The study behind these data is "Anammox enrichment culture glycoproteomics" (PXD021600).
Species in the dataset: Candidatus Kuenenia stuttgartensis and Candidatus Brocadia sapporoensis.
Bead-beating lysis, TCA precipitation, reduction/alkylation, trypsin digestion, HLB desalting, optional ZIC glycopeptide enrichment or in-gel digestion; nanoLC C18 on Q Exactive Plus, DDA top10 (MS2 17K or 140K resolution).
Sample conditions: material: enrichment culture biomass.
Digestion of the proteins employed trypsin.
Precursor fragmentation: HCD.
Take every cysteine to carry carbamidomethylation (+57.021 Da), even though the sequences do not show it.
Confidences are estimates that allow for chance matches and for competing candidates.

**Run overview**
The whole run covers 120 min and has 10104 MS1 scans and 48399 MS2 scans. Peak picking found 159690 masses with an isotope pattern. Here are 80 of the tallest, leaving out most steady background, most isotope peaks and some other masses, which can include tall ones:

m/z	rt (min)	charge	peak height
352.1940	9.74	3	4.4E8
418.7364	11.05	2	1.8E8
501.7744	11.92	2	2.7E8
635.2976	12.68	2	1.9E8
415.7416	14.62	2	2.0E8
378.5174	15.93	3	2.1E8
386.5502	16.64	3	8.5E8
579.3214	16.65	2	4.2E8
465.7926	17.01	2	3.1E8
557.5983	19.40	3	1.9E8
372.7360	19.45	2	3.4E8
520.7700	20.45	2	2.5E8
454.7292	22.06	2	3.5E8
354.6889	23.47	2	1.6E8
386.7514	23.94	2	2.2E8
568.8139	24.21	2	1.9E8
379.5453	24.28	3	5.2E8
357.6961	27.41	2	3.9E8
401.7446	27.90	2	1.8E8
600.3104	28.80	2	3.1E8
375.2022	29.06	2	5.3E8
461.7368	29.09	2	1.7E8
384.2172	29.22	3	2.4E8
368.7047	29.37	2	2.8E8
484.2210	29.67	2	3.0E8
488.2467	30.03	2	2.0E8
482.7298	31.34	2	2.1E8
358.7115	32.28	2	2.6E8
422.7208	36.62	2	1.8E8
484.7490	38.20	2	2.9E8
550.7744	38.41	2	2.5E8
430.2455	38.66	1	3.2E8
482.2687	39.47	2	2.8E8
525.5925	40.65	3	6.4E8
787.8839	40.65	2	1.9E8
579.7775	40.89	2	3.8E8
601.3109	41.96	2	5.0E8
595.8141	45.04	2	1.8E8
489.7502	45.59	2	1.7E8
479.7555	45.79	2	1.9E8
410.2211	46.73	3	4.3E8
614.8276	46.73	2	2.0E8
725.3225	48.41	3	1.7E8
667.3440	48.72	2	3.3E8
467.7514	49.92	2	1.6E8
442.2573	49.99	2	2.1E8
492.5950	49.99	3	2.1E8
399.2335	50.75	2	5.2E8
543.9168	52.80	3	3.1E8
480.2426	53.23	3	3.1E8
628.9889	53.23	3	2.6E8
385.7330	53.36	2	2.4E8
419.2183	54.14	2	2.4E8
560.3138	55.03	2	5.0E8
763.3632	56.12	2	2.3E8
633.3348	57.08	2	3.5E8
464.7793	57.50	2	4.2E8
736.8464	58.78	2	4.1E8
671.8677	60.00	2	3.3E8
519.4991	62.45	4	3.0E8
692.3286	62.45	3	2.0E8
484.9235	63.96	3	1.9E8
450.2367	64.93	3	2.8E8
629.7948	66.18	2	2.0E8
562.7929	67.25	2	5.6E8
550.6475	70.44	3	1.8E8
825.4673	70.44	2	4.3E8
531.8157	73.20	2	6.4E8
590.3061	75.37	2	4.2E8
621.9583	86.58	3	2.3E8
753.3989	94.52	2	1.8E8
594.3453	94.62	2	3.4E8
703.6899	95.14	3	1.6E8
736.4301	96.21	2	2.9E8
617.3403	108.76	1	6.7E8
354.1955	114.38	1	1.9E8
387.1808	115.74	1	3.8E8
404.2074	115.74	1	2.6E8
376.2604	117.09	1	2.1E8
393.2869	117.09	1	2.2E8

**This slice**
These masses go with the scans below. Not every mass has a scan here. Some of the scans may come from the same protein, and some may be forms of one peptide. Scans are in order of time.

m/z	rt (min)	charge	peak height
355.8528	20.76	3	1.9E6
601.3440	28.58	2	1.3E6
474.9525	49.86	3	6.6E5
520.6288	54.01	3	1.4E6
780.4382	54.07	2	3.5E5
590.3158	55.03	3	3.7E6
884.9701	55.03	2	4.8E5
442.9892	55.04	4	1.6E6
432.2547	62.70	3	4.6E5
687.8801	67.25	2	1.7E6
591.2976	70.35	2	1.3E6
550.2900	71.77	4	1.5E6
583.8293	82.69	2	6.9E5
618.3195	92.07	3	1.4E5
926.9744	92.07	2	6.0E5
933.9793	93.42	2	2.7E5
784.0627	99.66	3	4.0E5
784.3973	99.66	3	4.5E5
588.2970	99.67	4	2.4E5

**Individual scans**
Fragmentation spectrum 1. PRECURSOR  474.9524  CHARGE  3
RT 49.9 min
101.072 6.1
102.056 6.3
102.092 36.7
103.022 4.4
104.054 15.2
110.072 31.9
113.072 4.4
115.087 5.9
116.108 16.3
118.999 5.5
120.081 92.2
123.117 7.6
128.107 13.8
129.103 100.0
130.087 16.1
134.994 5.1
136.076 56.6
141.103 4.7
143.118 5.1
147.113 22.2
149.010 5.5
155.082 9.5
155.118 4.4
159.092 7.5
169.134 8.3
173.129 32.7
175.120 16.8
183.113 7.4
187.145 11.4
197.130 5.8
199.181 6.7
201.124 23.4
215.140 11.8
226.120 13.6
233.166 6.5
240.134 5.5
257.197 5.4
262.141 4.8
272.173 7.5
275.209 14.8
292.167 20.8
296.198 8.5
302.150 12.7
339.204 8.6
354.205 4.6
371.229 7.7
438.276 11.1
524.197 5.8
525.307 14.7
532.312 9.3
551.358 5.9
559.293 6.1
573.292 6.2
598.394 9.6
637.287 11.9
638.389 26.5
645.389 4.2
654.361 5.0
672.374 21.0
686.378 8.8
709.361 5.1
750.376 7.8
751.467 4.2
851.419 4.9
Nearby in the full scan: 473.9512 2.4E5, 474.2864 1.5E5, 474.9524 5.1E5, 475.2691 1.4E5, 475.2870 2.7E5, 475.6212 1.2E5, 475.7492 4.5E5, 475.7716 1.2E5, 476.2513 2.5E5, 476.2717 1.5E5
Peak labels:
147.11: y1
275.21: y2
438.28: y3
551.36: y4
638.39: y5
751.47: y6
371.23: b3
525.31: b5
672.37: b6
129.10: y1-18
130.09: y1-17
257.20: y2-18
240.13: b2-18
354.21: b3-17
654.36: b6-18
302.15: int(PGF)
102.06: imm(E)
120.08: imm(F)
136.08: imm(Y)
Matches:
  KEIPGFISLYKK (confidence 99%)
Protein: Similar to thioredoxin-like protein (tlpA, Q1PWV9, Kuenenia stuttgartiensis)

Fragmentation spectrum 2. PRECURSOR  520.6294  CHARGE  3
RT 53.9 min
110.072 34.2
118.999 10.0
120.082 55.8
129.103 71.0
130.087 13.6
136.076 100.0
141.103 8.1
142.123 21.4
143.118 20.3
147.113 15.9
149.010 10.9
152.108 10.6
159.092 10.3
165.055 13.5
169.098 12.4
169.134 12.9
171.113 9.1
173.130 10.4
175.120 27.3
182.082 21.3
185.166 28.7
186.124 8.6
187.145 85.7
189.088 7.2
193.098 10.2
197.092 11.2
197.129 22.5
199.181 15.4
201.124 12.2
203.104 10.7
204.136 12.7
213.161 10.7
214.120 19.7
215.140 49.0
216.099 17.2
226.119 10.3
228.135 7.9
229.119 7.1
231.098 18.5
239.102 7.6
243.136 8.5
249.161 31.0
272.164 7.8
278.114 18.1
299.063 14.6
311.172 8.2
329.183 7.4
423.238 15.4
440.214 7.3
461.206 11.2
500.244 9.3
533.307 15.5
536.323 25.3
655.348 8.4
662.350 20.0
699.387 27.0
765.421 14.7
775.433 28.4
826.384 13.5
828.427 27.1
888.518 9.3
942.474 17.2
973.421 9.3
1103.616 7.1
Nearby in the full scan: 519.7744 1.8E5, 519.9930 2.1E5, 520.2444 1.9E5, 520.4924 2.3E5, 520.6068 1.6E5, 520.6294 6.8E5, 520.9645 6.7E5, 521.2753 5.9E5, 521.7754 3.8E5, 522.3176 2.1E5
Peak labels:
147.11: y1
204.14: y2
533.31: y5
662.35: y6
775.43: y7
888.52: y8
1103.62: y10
215.14: b2
129.10: y1-18
130.09: y1-17
186.12: y2-18
197.13: b2-18
187.15: a2
311.17: int(LNT-18)
329.18: int(LNT)
Matches:
  LTELNTLLESNKGK (confidence 99%)
Protein: Similar to thioredoxin-like protein (tlpA, Q1PWV9, Kuenenia stuttgartiensis)
Probably co-isolated: VNEYLTFR/2 at m/z 521.28, with y1 175.12, b2 214.12, y3 423.24, y4 536.32, y5 699.39, y6 828.43, y7 942.47

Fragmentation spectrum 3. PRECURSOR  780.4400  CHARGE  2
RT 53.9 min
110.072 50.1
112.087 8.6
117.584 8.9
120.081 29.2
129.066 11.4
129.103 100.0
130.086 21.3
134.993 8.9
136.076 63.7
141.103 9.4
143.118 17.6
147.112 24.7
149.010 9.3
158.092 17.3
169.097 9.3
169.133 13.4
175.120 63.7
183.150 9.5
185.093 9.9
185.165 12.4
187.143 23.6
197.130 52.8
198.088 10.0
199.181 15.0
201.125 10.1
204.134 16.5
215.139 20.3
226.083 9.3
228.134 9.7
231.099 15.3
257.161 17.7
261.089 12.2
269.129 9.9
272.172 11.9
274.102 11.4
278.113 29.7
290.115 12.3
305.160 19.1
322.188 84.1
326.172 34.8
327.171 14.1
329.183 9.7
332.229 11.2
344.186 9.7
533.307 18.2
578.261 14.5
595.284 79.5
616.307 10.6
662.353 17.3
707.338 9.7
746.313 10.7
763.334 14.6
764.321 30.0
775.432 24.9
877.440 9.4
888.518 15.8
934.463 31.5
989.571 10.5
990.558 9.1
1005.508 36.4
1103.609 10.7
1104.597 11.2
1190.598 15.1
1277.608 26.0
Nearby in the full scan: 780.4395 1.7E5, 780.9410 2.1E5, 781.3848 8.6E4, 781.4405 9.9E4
Same neutral mass as scan 2, in a different charge state and at about the same time. Shared peaks include that scan's b2, y1, y2, y5, y6, y7, y8 and y10.
Peak labels:
147.11: y1
204.13: y2
332.23: y3
533.31: y5
662.35: y6
775.43: y7
888.52: y8
989.57: y9
1103.61: y10
215.14: b2
344.19: b3
129.10: y1-18
130.09: y1-17
197.13: b2-18
326.17: b3-18
187.14: a2
329.18: int(LNT)
Matches:
  LTELNTLLESNKGK (confidence 99%)
Protein: Similar to thioredoxin-like protein (tlpA, Q1PWV9, Kuenenia stuttgartiensis)

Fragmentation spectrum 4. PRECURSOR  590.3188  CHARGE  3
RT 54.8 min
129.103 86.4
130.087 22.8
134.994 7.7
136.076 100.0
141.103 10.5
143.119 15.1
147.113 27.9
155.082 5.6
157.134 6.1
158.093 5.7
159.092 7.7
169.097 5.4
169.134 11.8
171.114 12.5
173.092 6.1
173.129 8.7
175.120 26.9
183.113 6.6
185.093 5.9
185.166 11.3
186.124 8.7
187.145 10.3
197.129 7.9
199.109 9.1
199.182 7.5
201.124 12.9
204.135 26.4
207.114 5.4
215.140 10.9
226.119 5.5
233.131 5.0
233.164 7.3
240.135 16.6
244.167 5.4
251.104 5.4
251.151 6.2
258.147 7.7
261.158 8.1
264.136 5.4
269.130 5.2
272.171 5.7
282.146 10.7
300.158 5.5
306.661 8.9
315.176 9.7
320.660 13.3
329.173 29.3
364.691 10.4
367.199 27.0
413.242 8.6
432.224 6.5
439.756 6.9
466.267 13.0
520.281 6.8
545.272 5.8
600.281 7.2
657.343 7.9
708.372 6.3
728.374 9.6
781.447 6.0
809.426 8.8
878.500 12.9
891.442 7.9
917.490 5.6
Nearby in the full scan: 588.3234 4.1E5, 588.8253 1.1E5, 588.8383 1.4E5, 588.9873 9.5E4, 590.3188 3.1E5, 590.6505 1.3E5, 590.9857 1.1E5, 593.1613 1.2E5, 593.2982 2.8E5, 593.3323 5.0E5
Peak labels:
147.11: y1
204.14: y2
367.20: y3
466.27: y4
781.45: y7
878.50: y8
439.76: y8^2
520.28: b4
657.34: b5
329.17: b5^2
728.37: b6
364.69: b6^2
891.44: b7
545.27: b9^2
129.10: y1-18
130.09: y1-17
186.12: y2-18
320.66: b5-17^2
171.11: int(PT-28)
187.15: int(TI-28)
197.13: int(TI-18)
199.11: int(PT)
215.14: int(TI)
251.15: int(LH)
282.15: int(PTT-18)
300.16: int(PTT)
413.24: int(PTTI)
136.08: imm(Y)
Matches:
  KYDLHAYPTTIVYGK (confidence 99%)
Protein: Similar to thioredoxin-like protein (tlpA, Q1PWV9, Kuenenia stuttgartiensis)

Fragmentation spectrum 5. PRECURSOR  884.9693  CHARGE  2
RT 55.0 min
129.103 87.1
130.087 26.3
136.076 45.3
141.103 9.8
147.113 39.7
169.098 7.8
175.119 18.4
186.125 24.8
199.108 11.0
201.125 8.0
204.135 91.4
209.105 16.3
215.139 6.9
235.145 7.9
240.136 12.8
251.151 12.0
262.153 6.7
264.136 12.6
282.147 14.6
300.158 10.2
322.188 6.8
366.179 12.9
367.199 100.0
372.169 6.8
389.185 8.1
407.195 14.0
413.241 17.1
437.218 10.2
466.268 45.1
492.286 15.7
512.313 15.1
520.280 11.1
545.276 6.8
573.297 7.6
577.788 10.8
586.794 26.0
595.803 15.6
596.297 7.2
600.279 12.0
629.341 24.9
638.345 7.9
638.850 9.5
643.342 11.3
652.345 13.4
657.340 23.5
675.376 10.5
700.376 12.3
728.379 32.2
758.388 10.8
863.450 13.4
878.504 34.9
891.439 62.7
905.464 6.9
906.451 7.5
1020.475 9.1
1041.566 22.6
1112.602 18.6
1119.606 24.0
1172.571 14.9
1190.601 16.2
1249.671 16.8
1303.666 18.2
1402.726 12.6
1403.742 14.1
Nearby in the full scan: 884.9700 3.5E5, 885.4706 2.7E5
Same neutral mass as scan 4, at another charge and at about the same time. The peaks in common include that scan's b6, b7, b9^2, y1, y2, y3, y4 and y8.
Peak labels:
147.11: y1
204.14: y2
367.20: y3
466.27: y4
878.50: y8
1041.57: y9
1112.60: y10
1249.67: y11
407.20: b3
520.28: b4
657.34: b5
728.38: b6
891.44: b7
545.28: b9^2
1190.60: b10
595.80: b10^2
1303.67: b11
652.35: b11^2
1402.73: b12
129.10: y1-18
130.09: y1-17
186.13: y2-18
389.19: b3-18
437.22: b7-18^2
1172.57: b10-18
586.79: b10-18^2
643.34: b11-18^2
492.29: a4
629.34: a5
863.45: a7
199.11: int(PT)
209.11: int(HA)
215.14: int(TI)
251.15: int(LH)
282.15: int(PTT-18)
300.16: int(PTT)
322.19: int(LHA)
366.18: int(DLH)
372.17: int(HAY)
413.24: int(PTTI)
512.31: int(PTTIV)
675.38: int(PTTIVY)
136.08: imm(Y)
Matches:
  KYDLHAYPTTIVYGK (confidence 99%)
Protein: Similar to thioredoxin-like protein (tlpA, Q1PWV9, Kuenenia stuttgartiensis)

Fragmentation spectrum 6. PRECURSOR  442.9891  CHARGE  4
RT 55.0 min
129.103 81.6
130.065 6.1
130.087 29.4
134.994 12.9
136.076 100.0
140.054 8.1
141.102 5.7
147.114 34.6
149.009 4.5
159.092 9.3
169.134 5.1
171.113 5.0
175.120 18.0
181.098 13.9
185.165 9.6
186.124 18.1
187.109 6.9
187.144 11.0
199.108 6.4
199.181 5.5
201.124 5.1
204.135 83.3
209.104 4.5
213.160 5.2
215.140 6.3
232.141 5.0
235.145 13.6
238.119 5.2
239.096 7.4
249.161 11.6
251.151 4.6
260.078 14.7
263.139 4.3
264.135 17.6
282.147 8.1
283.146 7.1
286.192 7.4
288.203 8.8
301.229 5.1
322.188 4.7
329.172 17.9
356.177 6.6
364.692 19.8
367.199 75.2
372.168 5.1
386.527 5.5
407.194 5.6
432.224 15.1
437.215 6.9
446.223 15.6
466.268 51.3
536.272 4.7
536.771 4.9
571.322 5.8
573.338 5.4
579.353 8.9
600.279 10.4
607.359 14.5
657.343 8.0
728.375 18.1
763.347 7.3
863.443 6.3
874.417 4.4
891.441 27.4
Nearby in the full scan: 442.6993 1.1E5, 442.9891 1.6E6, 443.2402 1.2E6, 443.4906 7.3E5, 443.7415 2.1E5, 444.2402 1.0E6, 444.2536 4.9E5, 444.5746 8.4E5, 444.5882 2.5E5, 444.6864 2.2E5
The same neutral mass as scan 5, in a different charge state and at about the same time. Shared peaks include that scan's b3, b5, b6, b7, y1, y2, y3 and y4.
Peak labels:
147.11: y1
204.14: y2
367.20: y3
466.27: y4
579.35: y5
407.19: b3
657.34: b5
329.17: b5^2
728.38: b6
364.69: b6^2
891.44: b7
446.22: b7^2
129.10: y1-18
130.09: y1-17
186.12: y2-18
187.11: y2-17
356.18: b6-17^2
874.42: b7-17
437.22: b7-18^2
536.27: b9-18^2
863.44: a7
171.11: int(PT-28)
181.10: int(PT-18)
185.17: int(IV-28)
187.14: int(TI-28)
199.11: int(PT)
209.10: int(HA)
213.16: int(IV)
215.14: int(TI)
235.15: int(VY-28)
251.15: int(LH)
263.14: int(VY)
322.19: int(LHA)
372.17: int(HAY)
136.08: imm(Y)
536.77: b9-18^2 M+1
Matches:
  KYDLHAYPTTIVYGK (confidence 99%)
Protein: Similar to thioredoxin-like protein (tlpA, Q1PWV9, Kuenenia stuttgartiensis)

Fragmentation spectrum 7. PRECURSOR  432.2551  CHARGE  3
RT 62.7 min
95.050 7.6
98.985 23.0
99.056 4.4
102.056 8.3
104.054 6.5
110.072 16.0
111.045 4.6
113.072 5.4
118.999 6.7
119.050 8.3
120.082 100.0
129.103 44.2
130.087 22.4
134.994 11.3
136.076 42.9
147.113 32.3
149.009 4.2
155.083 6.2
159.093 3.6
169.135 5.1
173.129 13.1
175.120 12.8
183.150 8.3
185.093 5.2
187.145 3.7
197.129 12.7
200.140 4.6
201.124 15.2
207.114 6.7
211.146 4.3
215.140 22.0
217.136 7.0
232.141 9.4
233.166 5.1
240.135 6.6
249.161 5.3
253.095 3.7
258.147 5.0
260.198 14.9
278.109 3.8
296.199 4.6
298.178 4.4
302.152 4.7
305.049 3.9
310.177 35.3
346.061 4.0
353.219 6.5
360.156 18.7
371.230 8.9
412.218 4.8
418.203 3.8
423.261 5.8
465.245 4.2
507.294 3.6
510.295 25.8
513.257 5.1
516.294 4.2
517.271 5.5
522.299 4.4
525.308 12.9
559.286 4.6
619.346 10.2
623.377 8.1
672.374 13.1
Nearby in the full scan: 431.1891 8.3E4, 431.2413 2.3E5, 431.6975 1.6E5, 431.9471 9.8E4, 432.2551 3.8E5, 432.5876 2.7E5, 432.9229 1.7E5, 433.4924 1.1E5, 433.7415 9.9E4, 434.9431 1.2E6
Against scan 1, this peptide measures about 128.09 Da lighter. The peaks in common include scan 1's b3, b5, b6 and y1. Shifted by that mass: scan 1's y3 to 310.18 (y2 here), y4 to 423.26 (y3 here), y5 to 510.30 (y4 here), y6 to 623.38 (y5 here).
Peak labels:
147.11: y1
310.18: y2
423.26: y3
510.30: y4
623.38: y5
258.15: b2
371.23: b3
525.31: b5
672.37: b6
129.10: y1-18
130.09: y1-17
240.14: b2-18
353.22: b3-18
507.29: b5-18
155.08: int(PG)
173.13: int(IS-28)
183.15: int(IP-28)
201.12: int(IS)
211.15: int(IP)
302.15: int(PGF)
102.06: imm(E)
120.08: imm(F)
136.08: imm(Y)
Matches:
  KEIPGFISLYK (confidence 99%)
Protein: Similar to thioredoxin-like protein (tlpA, Q1PWV9, Kuenenia stuttgartiensis)

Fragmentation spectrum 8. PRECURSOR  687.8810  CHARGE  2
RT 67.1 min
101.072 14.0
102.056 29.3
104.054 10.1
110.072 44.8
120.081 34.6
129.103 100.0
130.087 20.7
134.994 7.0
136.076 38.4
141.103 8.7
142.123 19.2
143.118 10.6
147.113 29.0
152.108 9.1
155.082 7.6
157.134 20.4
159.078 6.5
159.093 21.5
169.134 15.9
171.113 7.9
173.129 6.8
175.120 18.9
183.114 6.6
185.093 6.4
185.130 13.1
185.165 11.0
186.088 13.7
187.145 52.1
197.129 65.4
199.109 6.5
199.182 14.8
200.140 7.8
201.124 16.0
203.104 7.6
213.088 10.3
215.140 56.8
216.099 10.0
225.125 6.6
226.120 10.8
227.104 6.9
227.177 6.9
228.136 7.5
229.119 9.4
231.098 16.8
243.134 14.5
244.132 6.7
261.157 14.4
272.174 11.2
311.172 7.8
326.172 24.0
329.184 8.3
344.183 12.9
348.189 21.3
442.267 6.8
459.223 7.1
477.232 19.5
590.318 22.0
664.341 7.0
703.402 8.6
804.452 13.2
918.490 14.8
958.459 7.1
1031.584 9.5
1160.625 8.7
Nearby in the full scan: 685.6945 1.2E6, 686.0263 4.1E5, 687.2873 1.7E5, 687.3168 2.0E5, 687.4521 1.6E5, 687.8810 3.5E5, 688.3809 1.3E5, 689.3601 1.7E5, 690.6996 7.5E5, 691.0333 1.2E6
Compared with scan 3, this peptide measures about 185.12 Da lighter. Recurring here: scan 3's b2, b3 and y1. Shifted by that mass: scan 3's y5 to 348.19 (y3 here), y6 to 477.23 (y4 here), y7 to 590.32 (y5 here), y8 to 703.40 (y6 here), y9 to 804.45 (y7 here).
Peak labels:
147.11: y1
261.16: y2
348.19: y3
477.23: y4
590.32: y5
703.40: y6
804.45: y7
918.49: y8
1031.58: y9
1160.63: y10
215.14: b2
344.18: b3
129.10: y1-18
130.09: y1-17
244.13: y2-17
459.22: y4-18
197.13: b2-18
326.17: b3-18
187.15: a2
311.17: int(LNT-18)
329.18: int(LNT)
442.27: int(LNTL)
102.06: imm(E)
Matches:
  LTELNTLLESNK (confidence 99%)
Protein: Similar to thioredoxin-like protein (tlpA, Q1PWV9, Kuenenia stuttgartiensis)

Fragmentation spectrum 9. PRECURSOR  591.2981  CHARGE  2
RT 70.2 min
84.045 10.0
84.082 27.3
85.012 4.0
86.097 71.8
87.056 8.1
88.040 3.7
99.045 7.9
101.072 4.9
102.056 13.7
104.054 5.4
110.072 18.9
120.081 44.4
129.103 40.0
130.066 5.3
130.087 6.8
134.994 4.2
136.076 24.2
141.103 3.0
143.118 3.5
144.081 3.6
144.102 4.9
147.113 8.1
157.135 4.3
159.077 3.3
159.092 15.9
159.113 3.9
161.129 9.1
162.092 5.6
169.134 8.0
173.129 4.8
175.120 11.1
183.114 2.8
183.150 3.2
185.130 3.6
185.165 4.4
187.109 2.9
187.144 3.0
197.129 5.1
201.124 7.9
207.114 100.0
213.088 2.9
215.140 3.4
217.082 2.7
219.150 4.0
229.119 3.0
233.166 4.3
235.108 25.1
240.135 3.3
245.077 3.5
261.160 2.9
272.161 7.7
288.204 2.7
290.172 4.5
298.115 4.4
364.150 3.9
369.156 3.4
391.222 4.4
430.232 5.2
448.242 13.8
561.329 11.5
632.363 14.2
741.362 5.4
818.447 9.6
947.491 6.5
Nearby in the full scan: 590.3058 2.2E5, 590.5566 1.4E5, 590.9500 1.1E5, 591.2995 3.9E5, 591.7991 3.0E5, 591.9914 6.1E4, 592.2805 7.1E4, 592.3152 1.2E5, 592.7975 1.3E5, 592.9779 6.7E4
Peak labels:
147.11: y1
290.17: y2
391.22: y3
448.24: y4
561.33: y5
632.36: y6
818.45: y7
947.49: y8
235.11: b2
364.15: b3
129.10: y1-18
130.09: y1-17
272.16: y2-18
430.23: y4-18
207.11: a2
157.14: int(AL-28)
159.08: int(GT)
185.13: int(AL)
84.05: imm(E-18)
84.08: imm(K-17)
86.10: imm(L/I)
102.06: imm(E)
120.08: imm(F)
159.09: imm(W)
Matches:
  SFEWALGTE(+14.02)K (confidence 90%)
Protein: Rubrerythrin-2 (rbr, Q1Q539, Kuenenia stuttgartiensis)

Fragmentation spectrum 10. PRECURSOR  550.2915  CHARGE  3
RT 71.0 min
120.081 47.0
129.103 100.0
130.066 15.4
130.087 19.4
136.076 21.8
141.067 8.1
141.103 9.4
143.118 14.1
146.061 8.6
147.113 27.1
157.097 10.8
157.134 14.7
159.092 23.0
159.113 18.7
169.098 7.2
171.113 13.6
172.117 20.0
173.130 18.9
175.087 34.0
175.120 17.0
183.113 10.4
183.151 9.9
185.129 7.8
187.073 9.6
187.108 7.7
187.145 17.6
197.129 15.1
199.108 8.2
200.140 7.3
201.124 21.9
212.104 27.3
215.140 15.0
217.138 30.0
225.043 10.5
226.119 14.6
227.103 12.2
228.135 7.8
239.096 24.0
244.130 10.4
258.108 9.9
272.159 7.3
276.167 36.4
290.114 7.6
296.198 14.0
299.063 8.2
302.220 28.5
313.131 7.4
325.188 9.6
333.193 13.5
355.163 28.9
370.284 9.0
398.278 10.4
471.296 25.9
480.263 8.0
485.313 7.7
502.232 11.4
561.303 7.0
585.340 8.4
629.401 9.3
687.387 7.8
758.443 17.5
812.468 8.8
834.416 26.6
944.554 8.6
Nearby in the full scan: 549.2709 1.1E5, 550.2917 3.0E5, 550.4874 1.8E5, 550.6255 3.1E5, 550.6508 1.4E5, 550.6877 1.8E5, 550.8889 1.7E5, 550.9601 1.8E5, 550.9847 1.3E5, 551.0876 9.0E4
Peak labels: none made
Matches: not identified

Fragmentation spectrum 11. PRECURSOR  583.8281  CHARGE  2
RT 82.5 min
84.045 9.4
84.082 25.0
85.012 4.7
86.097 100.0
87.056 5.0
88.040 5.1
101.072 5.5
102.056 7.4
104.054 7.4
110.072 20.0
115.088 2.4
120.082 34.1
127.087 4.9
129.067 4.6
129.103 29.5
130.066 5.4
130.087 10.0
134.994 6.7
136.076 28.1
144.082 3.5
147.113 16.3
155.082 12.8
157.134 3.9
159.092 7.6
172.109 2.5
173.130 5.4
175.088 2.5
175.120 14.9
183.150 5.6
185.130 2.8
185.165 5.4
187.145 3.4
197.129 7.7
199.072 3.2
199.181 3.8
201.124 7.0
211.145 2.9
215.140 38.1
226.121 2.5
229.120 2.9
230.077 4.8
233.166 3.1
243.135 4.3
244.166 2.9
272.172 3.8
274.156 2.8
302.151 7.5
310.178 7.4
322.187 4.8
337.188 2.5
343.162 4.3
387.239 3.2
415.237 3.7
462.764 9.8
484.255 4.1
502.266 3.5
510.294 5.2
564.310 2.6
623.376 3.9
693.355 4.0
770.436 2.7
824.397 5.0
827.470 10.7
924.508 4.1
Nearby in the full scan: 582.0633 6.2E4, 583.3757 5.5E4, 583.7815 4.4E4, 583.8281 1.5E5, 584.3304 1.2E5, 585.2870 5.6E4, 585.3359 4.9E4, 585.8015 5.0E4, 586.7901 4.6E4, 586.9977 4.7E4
Compared with scan 7, the neutral mass is about 128.10 Da lighter. Shared peaks include scan 7's y1, y2, y4 and y5. Shifted by that mass: that scan's b3 to 243.14 (b2 here).
Peak labels:
147.11: y1
310.18: y2
510.29: y4
623.38: y5
827.47: y7
462.76: y8^2
243.14: b2
129.10: y1-18
130.09: y1-17
102.06: a1
215.14: a2
127.09: int(PG-28)
155.08: int(PG)
173.13: int(IS-28)
183.15: int(IP-28)
201.12: int(IS)
211.15: int(IP)
302.15: int(PGF)
415.24: int(IPGF)
502.27: int(PGFIS)
84.05: imm(E-18)
84.08: imm(K-17)
86.10: imm(L/I)
120.08: imm(F)
136.08: imm(Y)
Matches:
  EIPGFISLYK (confidence 99%)
Protein: Similar to thioredoxin-like protein (tlpA, Q1PWV9, Kuenenia stuttgartiensis)

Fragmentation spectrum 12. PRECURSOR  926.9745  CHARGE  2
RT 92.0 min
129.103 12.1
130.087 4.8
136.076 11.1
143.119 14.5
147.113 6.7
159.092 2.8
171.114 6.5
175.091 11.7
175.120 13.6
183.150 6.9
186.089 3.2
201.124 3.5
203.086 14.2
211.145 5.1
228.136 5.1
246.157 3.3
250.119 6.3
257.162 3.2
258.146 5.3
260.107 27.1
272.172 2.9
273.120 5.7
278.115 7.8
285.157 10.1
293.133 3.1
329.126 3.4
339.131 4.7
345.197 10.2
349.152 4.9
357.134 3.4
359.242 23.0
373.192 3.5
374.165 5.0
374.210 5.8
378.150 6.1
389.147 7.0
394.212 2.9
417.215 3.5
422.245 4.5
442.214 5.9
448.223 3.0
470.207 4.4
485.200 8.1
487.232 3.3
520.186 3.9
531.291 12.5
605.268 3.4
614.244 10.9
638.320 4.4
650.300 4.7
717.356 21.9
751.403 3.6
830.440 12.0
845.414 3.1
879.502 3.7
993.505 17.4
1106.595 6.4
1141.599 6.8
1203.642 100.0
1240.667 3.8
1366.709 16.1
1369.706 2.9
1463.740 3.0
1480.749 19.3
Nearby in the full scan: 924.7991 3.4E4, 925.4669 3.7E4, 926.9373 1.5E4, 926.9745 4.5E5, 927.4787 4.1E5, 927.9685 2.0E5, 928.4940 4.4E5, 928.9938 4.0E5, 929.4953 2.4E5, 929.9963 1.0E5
Peak labels:
175.12: y1
246.16: y2
359.24: y3
531.29: y5
717.36: y7
830.44: y8
993.51: y9
1106.60: y10
1203.64: y11
1366.71: y12
1480.75: y13
203.09: b2
260.11: b3
373.19: b4
487.23: b5
650.30: b6
470.21: b5-17
175.09: a2
345.20: a4
143.12: int(GI-28)
171.11: int(GI)
183.15: int(PI-28)
211.15: int(PI)
228.14: int(IN)
250.12: int(NY-28)
278.12: int(NY)
285.16: int(GIN)
374.21: int(YPI)
448.22: int(GINY)
136.08: imm(Y)
Matches:
  AMGINYPIYLGEGDIAR (confidence 99%)
Protein: Similar to thioredoxin-like protein (tlpA, Q1PWV9, Kuenenia stuttgartiensis)

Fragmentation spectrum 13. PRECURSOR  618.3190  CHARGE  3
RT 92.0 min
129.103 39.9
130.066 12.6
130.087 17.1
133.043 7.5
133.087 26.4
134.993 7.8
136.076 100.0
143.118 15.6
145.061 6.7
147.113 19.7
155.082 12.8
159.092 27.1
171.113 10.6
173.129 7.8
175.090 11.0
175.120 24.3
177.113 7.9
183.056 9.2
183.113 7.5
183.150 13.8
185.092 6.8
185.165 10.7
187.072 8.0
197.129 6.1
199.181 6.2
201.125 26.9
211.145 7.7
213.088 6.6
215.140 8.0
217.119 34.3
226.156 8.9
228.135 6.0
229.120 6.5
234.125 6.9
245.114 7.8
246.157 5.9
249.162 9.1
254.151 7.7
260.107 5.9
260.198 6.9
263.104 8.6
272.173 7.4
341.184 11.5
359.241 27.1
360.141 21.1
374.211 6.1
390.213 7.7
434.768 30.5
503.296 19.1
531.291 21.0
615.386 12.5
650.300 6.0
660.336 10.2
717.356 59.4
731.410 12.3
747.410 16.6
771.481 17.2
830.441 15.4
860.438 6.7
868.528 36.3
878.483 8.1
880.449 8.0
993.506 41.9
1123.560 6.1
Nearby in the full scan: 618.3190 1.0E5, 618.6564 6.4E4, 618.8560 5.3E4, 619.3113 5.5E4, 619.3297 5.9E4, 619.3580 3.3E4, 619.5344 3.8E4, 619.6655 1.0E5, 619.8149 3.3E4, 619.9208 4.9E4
Same neutral mass as scan 12, at another charge and at about the same time. Shared peaks include that scan's b6, y1, y2, y3, y5, y7, y8 and y9.
Peak labels:
175.12: y1
246.16: y2
359.24: y3
531.29: y5
660.34: y6
717.36: y7
830.44: y8
993.51: y9
260.11: b3
650.30: b6
860.44: b8
175.09: a2
374.21: int(YPI)
136.08: imm(Y)
Matches:
  AMGINYPIYLGEGDIAR (confidence 99%)
Protein: Similar to thioredoxin-like protein (tlpA, Q1PWV9, Kuenenia stuttgartiensis)

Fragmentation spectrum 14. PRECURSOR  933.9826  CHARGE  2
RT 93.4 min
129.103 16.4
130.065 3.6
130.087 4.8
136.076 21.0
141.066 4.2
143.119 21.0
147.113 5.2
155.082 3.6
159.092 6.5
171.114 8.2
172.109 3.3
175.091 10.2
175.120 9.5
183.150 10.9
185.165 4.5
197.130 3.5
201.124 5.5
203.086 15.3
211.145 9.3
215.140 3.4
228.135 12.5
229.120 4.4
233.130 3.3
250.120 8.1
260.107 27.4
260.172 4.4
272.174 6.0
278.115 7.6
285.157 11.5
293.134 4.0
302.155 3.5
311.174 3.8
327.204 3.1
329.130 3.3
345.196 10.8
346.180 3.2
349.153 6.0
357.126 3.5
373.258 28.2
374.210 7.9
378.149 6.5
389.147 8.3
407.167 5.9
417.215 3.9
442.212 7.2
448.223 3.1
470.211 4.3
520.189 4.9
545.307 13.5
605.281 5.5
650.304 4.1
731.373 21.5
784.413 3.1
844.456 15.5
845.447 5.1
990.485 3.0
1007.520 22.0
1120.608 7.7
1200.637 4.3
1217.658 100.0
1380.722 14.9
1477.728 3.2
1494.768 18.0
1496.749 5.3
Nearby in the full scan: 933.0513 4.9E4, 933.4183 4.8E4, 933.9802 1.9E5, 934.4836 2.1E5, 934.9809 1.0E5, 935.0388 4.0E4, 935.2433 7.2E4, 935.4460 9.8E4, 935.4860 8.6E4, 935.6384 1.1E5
Compared with scan 13, the neutral mass is about 14.02 Da heavier. The peaks in common include that scan's b3 and b6. Shifted by that mass: scan 13's y2 to 260.17, y3 to 373.26, y5 to 545.31, y7 to 731.37, y8 to 844.46.
Peak labels:
260.17: y2
373.26: y3
545.31: y5
731.37: y7
844.46: y8
1007.52: y9
1120.61: y10
1217.66: y11
1380.72: y12
1494.77: y13
203.09: b2
260.11: b3
650.30: b6
172.11: y1-17
990.49: y9-17
1200.64: y11-17
1477.73: y13-17
470.21: b5-17
175.09: a2
143.12: int(GI-28)
171.11: int(GI)
183.15: int(PI-28)
201.12: int(DI-28)
211.15: int(PI)
228.14: int(IN)
229.12: int(DI)
250.12: int(NY-28)
278.12: int(NY)
285.16: int(GIN)
302.16: int(MGI)
374.21: int(YPI)
448.22: int(GINY)
136.08: imm(Y)
Matches:
  AMGINYPIYLGEGDIAR(+14.02) (confidence 70%)
Protein: Similar to thioredoxin-like protein (tlpA, Q1PWV9, Kuenenia stuttgartiensis), if the peptide is right

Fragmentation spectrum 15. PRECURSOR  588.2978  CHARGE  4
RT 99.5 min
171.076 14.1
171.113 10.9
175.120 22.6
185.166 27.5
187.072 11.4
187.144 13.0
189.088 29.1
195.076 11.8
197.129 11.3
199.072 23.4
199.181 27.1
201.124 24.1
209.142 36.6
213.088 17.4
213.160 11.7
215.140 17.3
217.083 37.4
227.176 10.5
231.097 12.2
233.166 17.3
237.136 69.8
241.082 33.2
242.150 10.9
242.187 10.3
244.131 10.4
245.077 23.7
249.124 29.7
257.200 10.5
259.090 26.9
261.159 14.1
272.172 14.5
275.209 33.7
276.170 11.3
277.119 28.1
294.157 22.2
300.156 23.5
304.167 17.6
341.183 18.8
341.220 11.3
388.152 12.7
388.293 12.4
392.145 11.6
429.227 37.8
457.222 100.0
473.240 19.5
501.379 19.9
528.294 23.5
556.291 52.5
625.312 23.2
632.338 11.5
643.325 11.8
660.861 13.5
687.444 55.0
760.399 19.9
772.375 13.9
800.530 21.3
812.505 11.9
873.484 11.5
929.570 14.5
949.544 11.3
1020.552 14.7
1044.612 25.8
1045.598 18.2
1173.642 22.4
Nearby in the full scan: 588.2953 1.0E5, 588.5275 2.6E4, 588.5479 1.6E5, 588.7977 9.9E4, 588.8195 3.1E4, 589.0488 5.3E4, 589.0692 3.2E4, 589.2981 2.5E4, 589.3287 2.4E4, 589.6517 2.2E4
Peak labels:
275.21: y2
388.29: y3
501.38: y4
687.44: y6
800.53: y7
929.57: y8
1173.64: y10
660.86: y11^2
237.14: b2
294.16: b3
457.22: b4
556.29: b5
643.33: b6
257.20: y2-18
625.31: b6-18
209.14: a2
429.23: a4
528.29: a5
300.16: int(ELG)
392.15: int(FED)
Matches:
  HVGYVSEEEFEDELGELLKK (confidence 90%)
Protein: Similar to thioredoxin-like protein (tlpA, Q1PWV9, Kuenenia stuttgartiensis)

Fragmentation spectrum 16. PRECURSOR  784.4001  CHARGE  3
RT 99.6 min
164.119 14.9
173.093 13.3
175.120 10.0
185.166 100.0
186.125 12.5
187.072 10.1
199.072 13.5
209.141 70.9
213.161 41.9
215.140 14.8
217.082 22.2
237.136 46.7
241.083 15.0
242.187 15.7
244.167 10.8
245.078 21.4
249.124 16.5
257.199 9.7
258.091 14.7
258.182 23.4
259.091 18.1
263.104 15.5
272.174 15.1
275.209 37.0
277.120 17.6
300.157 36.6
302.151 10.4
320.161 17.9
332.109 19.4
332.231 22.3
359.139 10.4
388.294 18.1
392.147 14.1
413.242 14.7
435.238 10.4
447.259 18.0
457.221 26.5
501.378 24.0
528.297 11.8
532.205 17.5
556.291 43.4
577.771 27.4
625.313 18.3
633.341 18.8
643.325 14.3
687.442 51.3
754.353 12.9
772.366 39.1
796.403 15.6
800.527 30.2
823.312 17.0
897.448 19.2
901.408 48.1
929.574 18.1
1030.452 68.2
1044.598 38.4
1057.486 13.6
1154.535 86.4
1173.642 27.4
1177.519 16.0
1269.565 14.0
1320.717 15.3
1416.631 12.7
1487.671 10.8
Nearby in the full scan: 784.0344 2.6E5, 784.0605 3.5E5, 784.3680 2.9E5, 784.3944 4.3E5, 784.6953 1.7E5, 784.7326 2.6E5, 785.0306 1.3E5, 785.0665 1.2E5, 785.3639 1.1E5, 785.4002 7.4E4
Peak labels:
275.21: y2
388.29: y3
501.38: y4
687.44: y6
800.53: y7
929.57: y8
1044.60: y9
1173.64: y10
1320.72: y11
237.14: b2
457.22: b4
556.29: b5
643.33: b6
772.37: b7
901.41: b8
1030.45: b9
1177.52: b10
257.20: y2-18
258.18: y2-17
625.31: b6-18
754.35: b7-18
209.14: a2
528.30: a5
187.07: int(GE)
199.07: int(SE-18)
217.08: int(SE)
241.08: int(EE-18)
242.19: int(LK)
245.08: int(ED)
249.12: int(EF-28)
259.09: int(EE)
277.12: int(EF)
300.16: int(ELG)
320.16: int(VGY)
392.15: int(FED)
413.24: int(LGEL)
Matches:
  HVGYVSEEEFEDELGELLKK via the M+1 peak (confidence 90%)
Protein: Similar to thioredoxin-like protein (tlpA, Q1PWV9, Kuenenia stuttgartiensis)

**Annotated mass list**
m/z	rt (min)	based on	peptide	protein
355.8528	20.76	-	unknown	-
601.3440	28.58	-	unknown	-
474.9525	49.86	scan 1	KEIPGFISLYKK	tlpA
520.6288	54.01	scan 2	LTELNTLLESNKGK	tlpA
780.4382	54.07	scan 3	LTELNTLLESNKGK	tlpA
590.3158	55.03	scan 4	KYDLHAYPTTIVYGK	tlpA
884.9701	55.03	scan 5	KYDLHAYPTTIVYGK	tlpA
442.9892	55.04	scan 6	KYDLHAYPTTIVYGK	tlpA
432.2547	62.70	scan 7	KEIPGFISLYK	tlpA
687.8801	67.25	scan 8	LTELNTLLESNK	tlpA
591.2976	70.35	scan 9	SFEWALGTE(+14.02)K	rbr
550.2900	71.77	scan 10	unknown	-
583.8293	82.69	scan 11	EIPGFISLYK	tlpA
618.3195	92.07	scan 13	AMGINYPIYLGEGDIAR	tlpA
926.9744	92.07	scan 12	AMGINYPIYLGEGDIAR	tlpA
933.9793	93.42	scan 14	AMGINYPIYLGEGDIAR(+14.02) (uncertain)	tlpA, if the peptide is right
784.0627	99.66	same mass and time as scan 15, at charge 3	HVGYVSEEEFEDELGELLKK	tlpA
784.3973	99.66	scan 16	HVGYVSEEEFEDELGELLKK via the M+1 peak	tlpA
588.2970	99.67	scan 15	HVGYVSEEEFEDELGELLKK	tlpA

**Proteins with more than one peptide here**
- Scans 1, 2, 3, 4, 5, 6, 7, 8, 11, 12, 13, 15 and 16: 8 peptides of Similar to thioredoxin-like protein (tlpA, Q1PWV9, Kuenenia stuttgartiensis). These scans cover residues 41-54, 70-81, 108-139 and 147-166 of its 166 residues. Scan 14 may belong here too.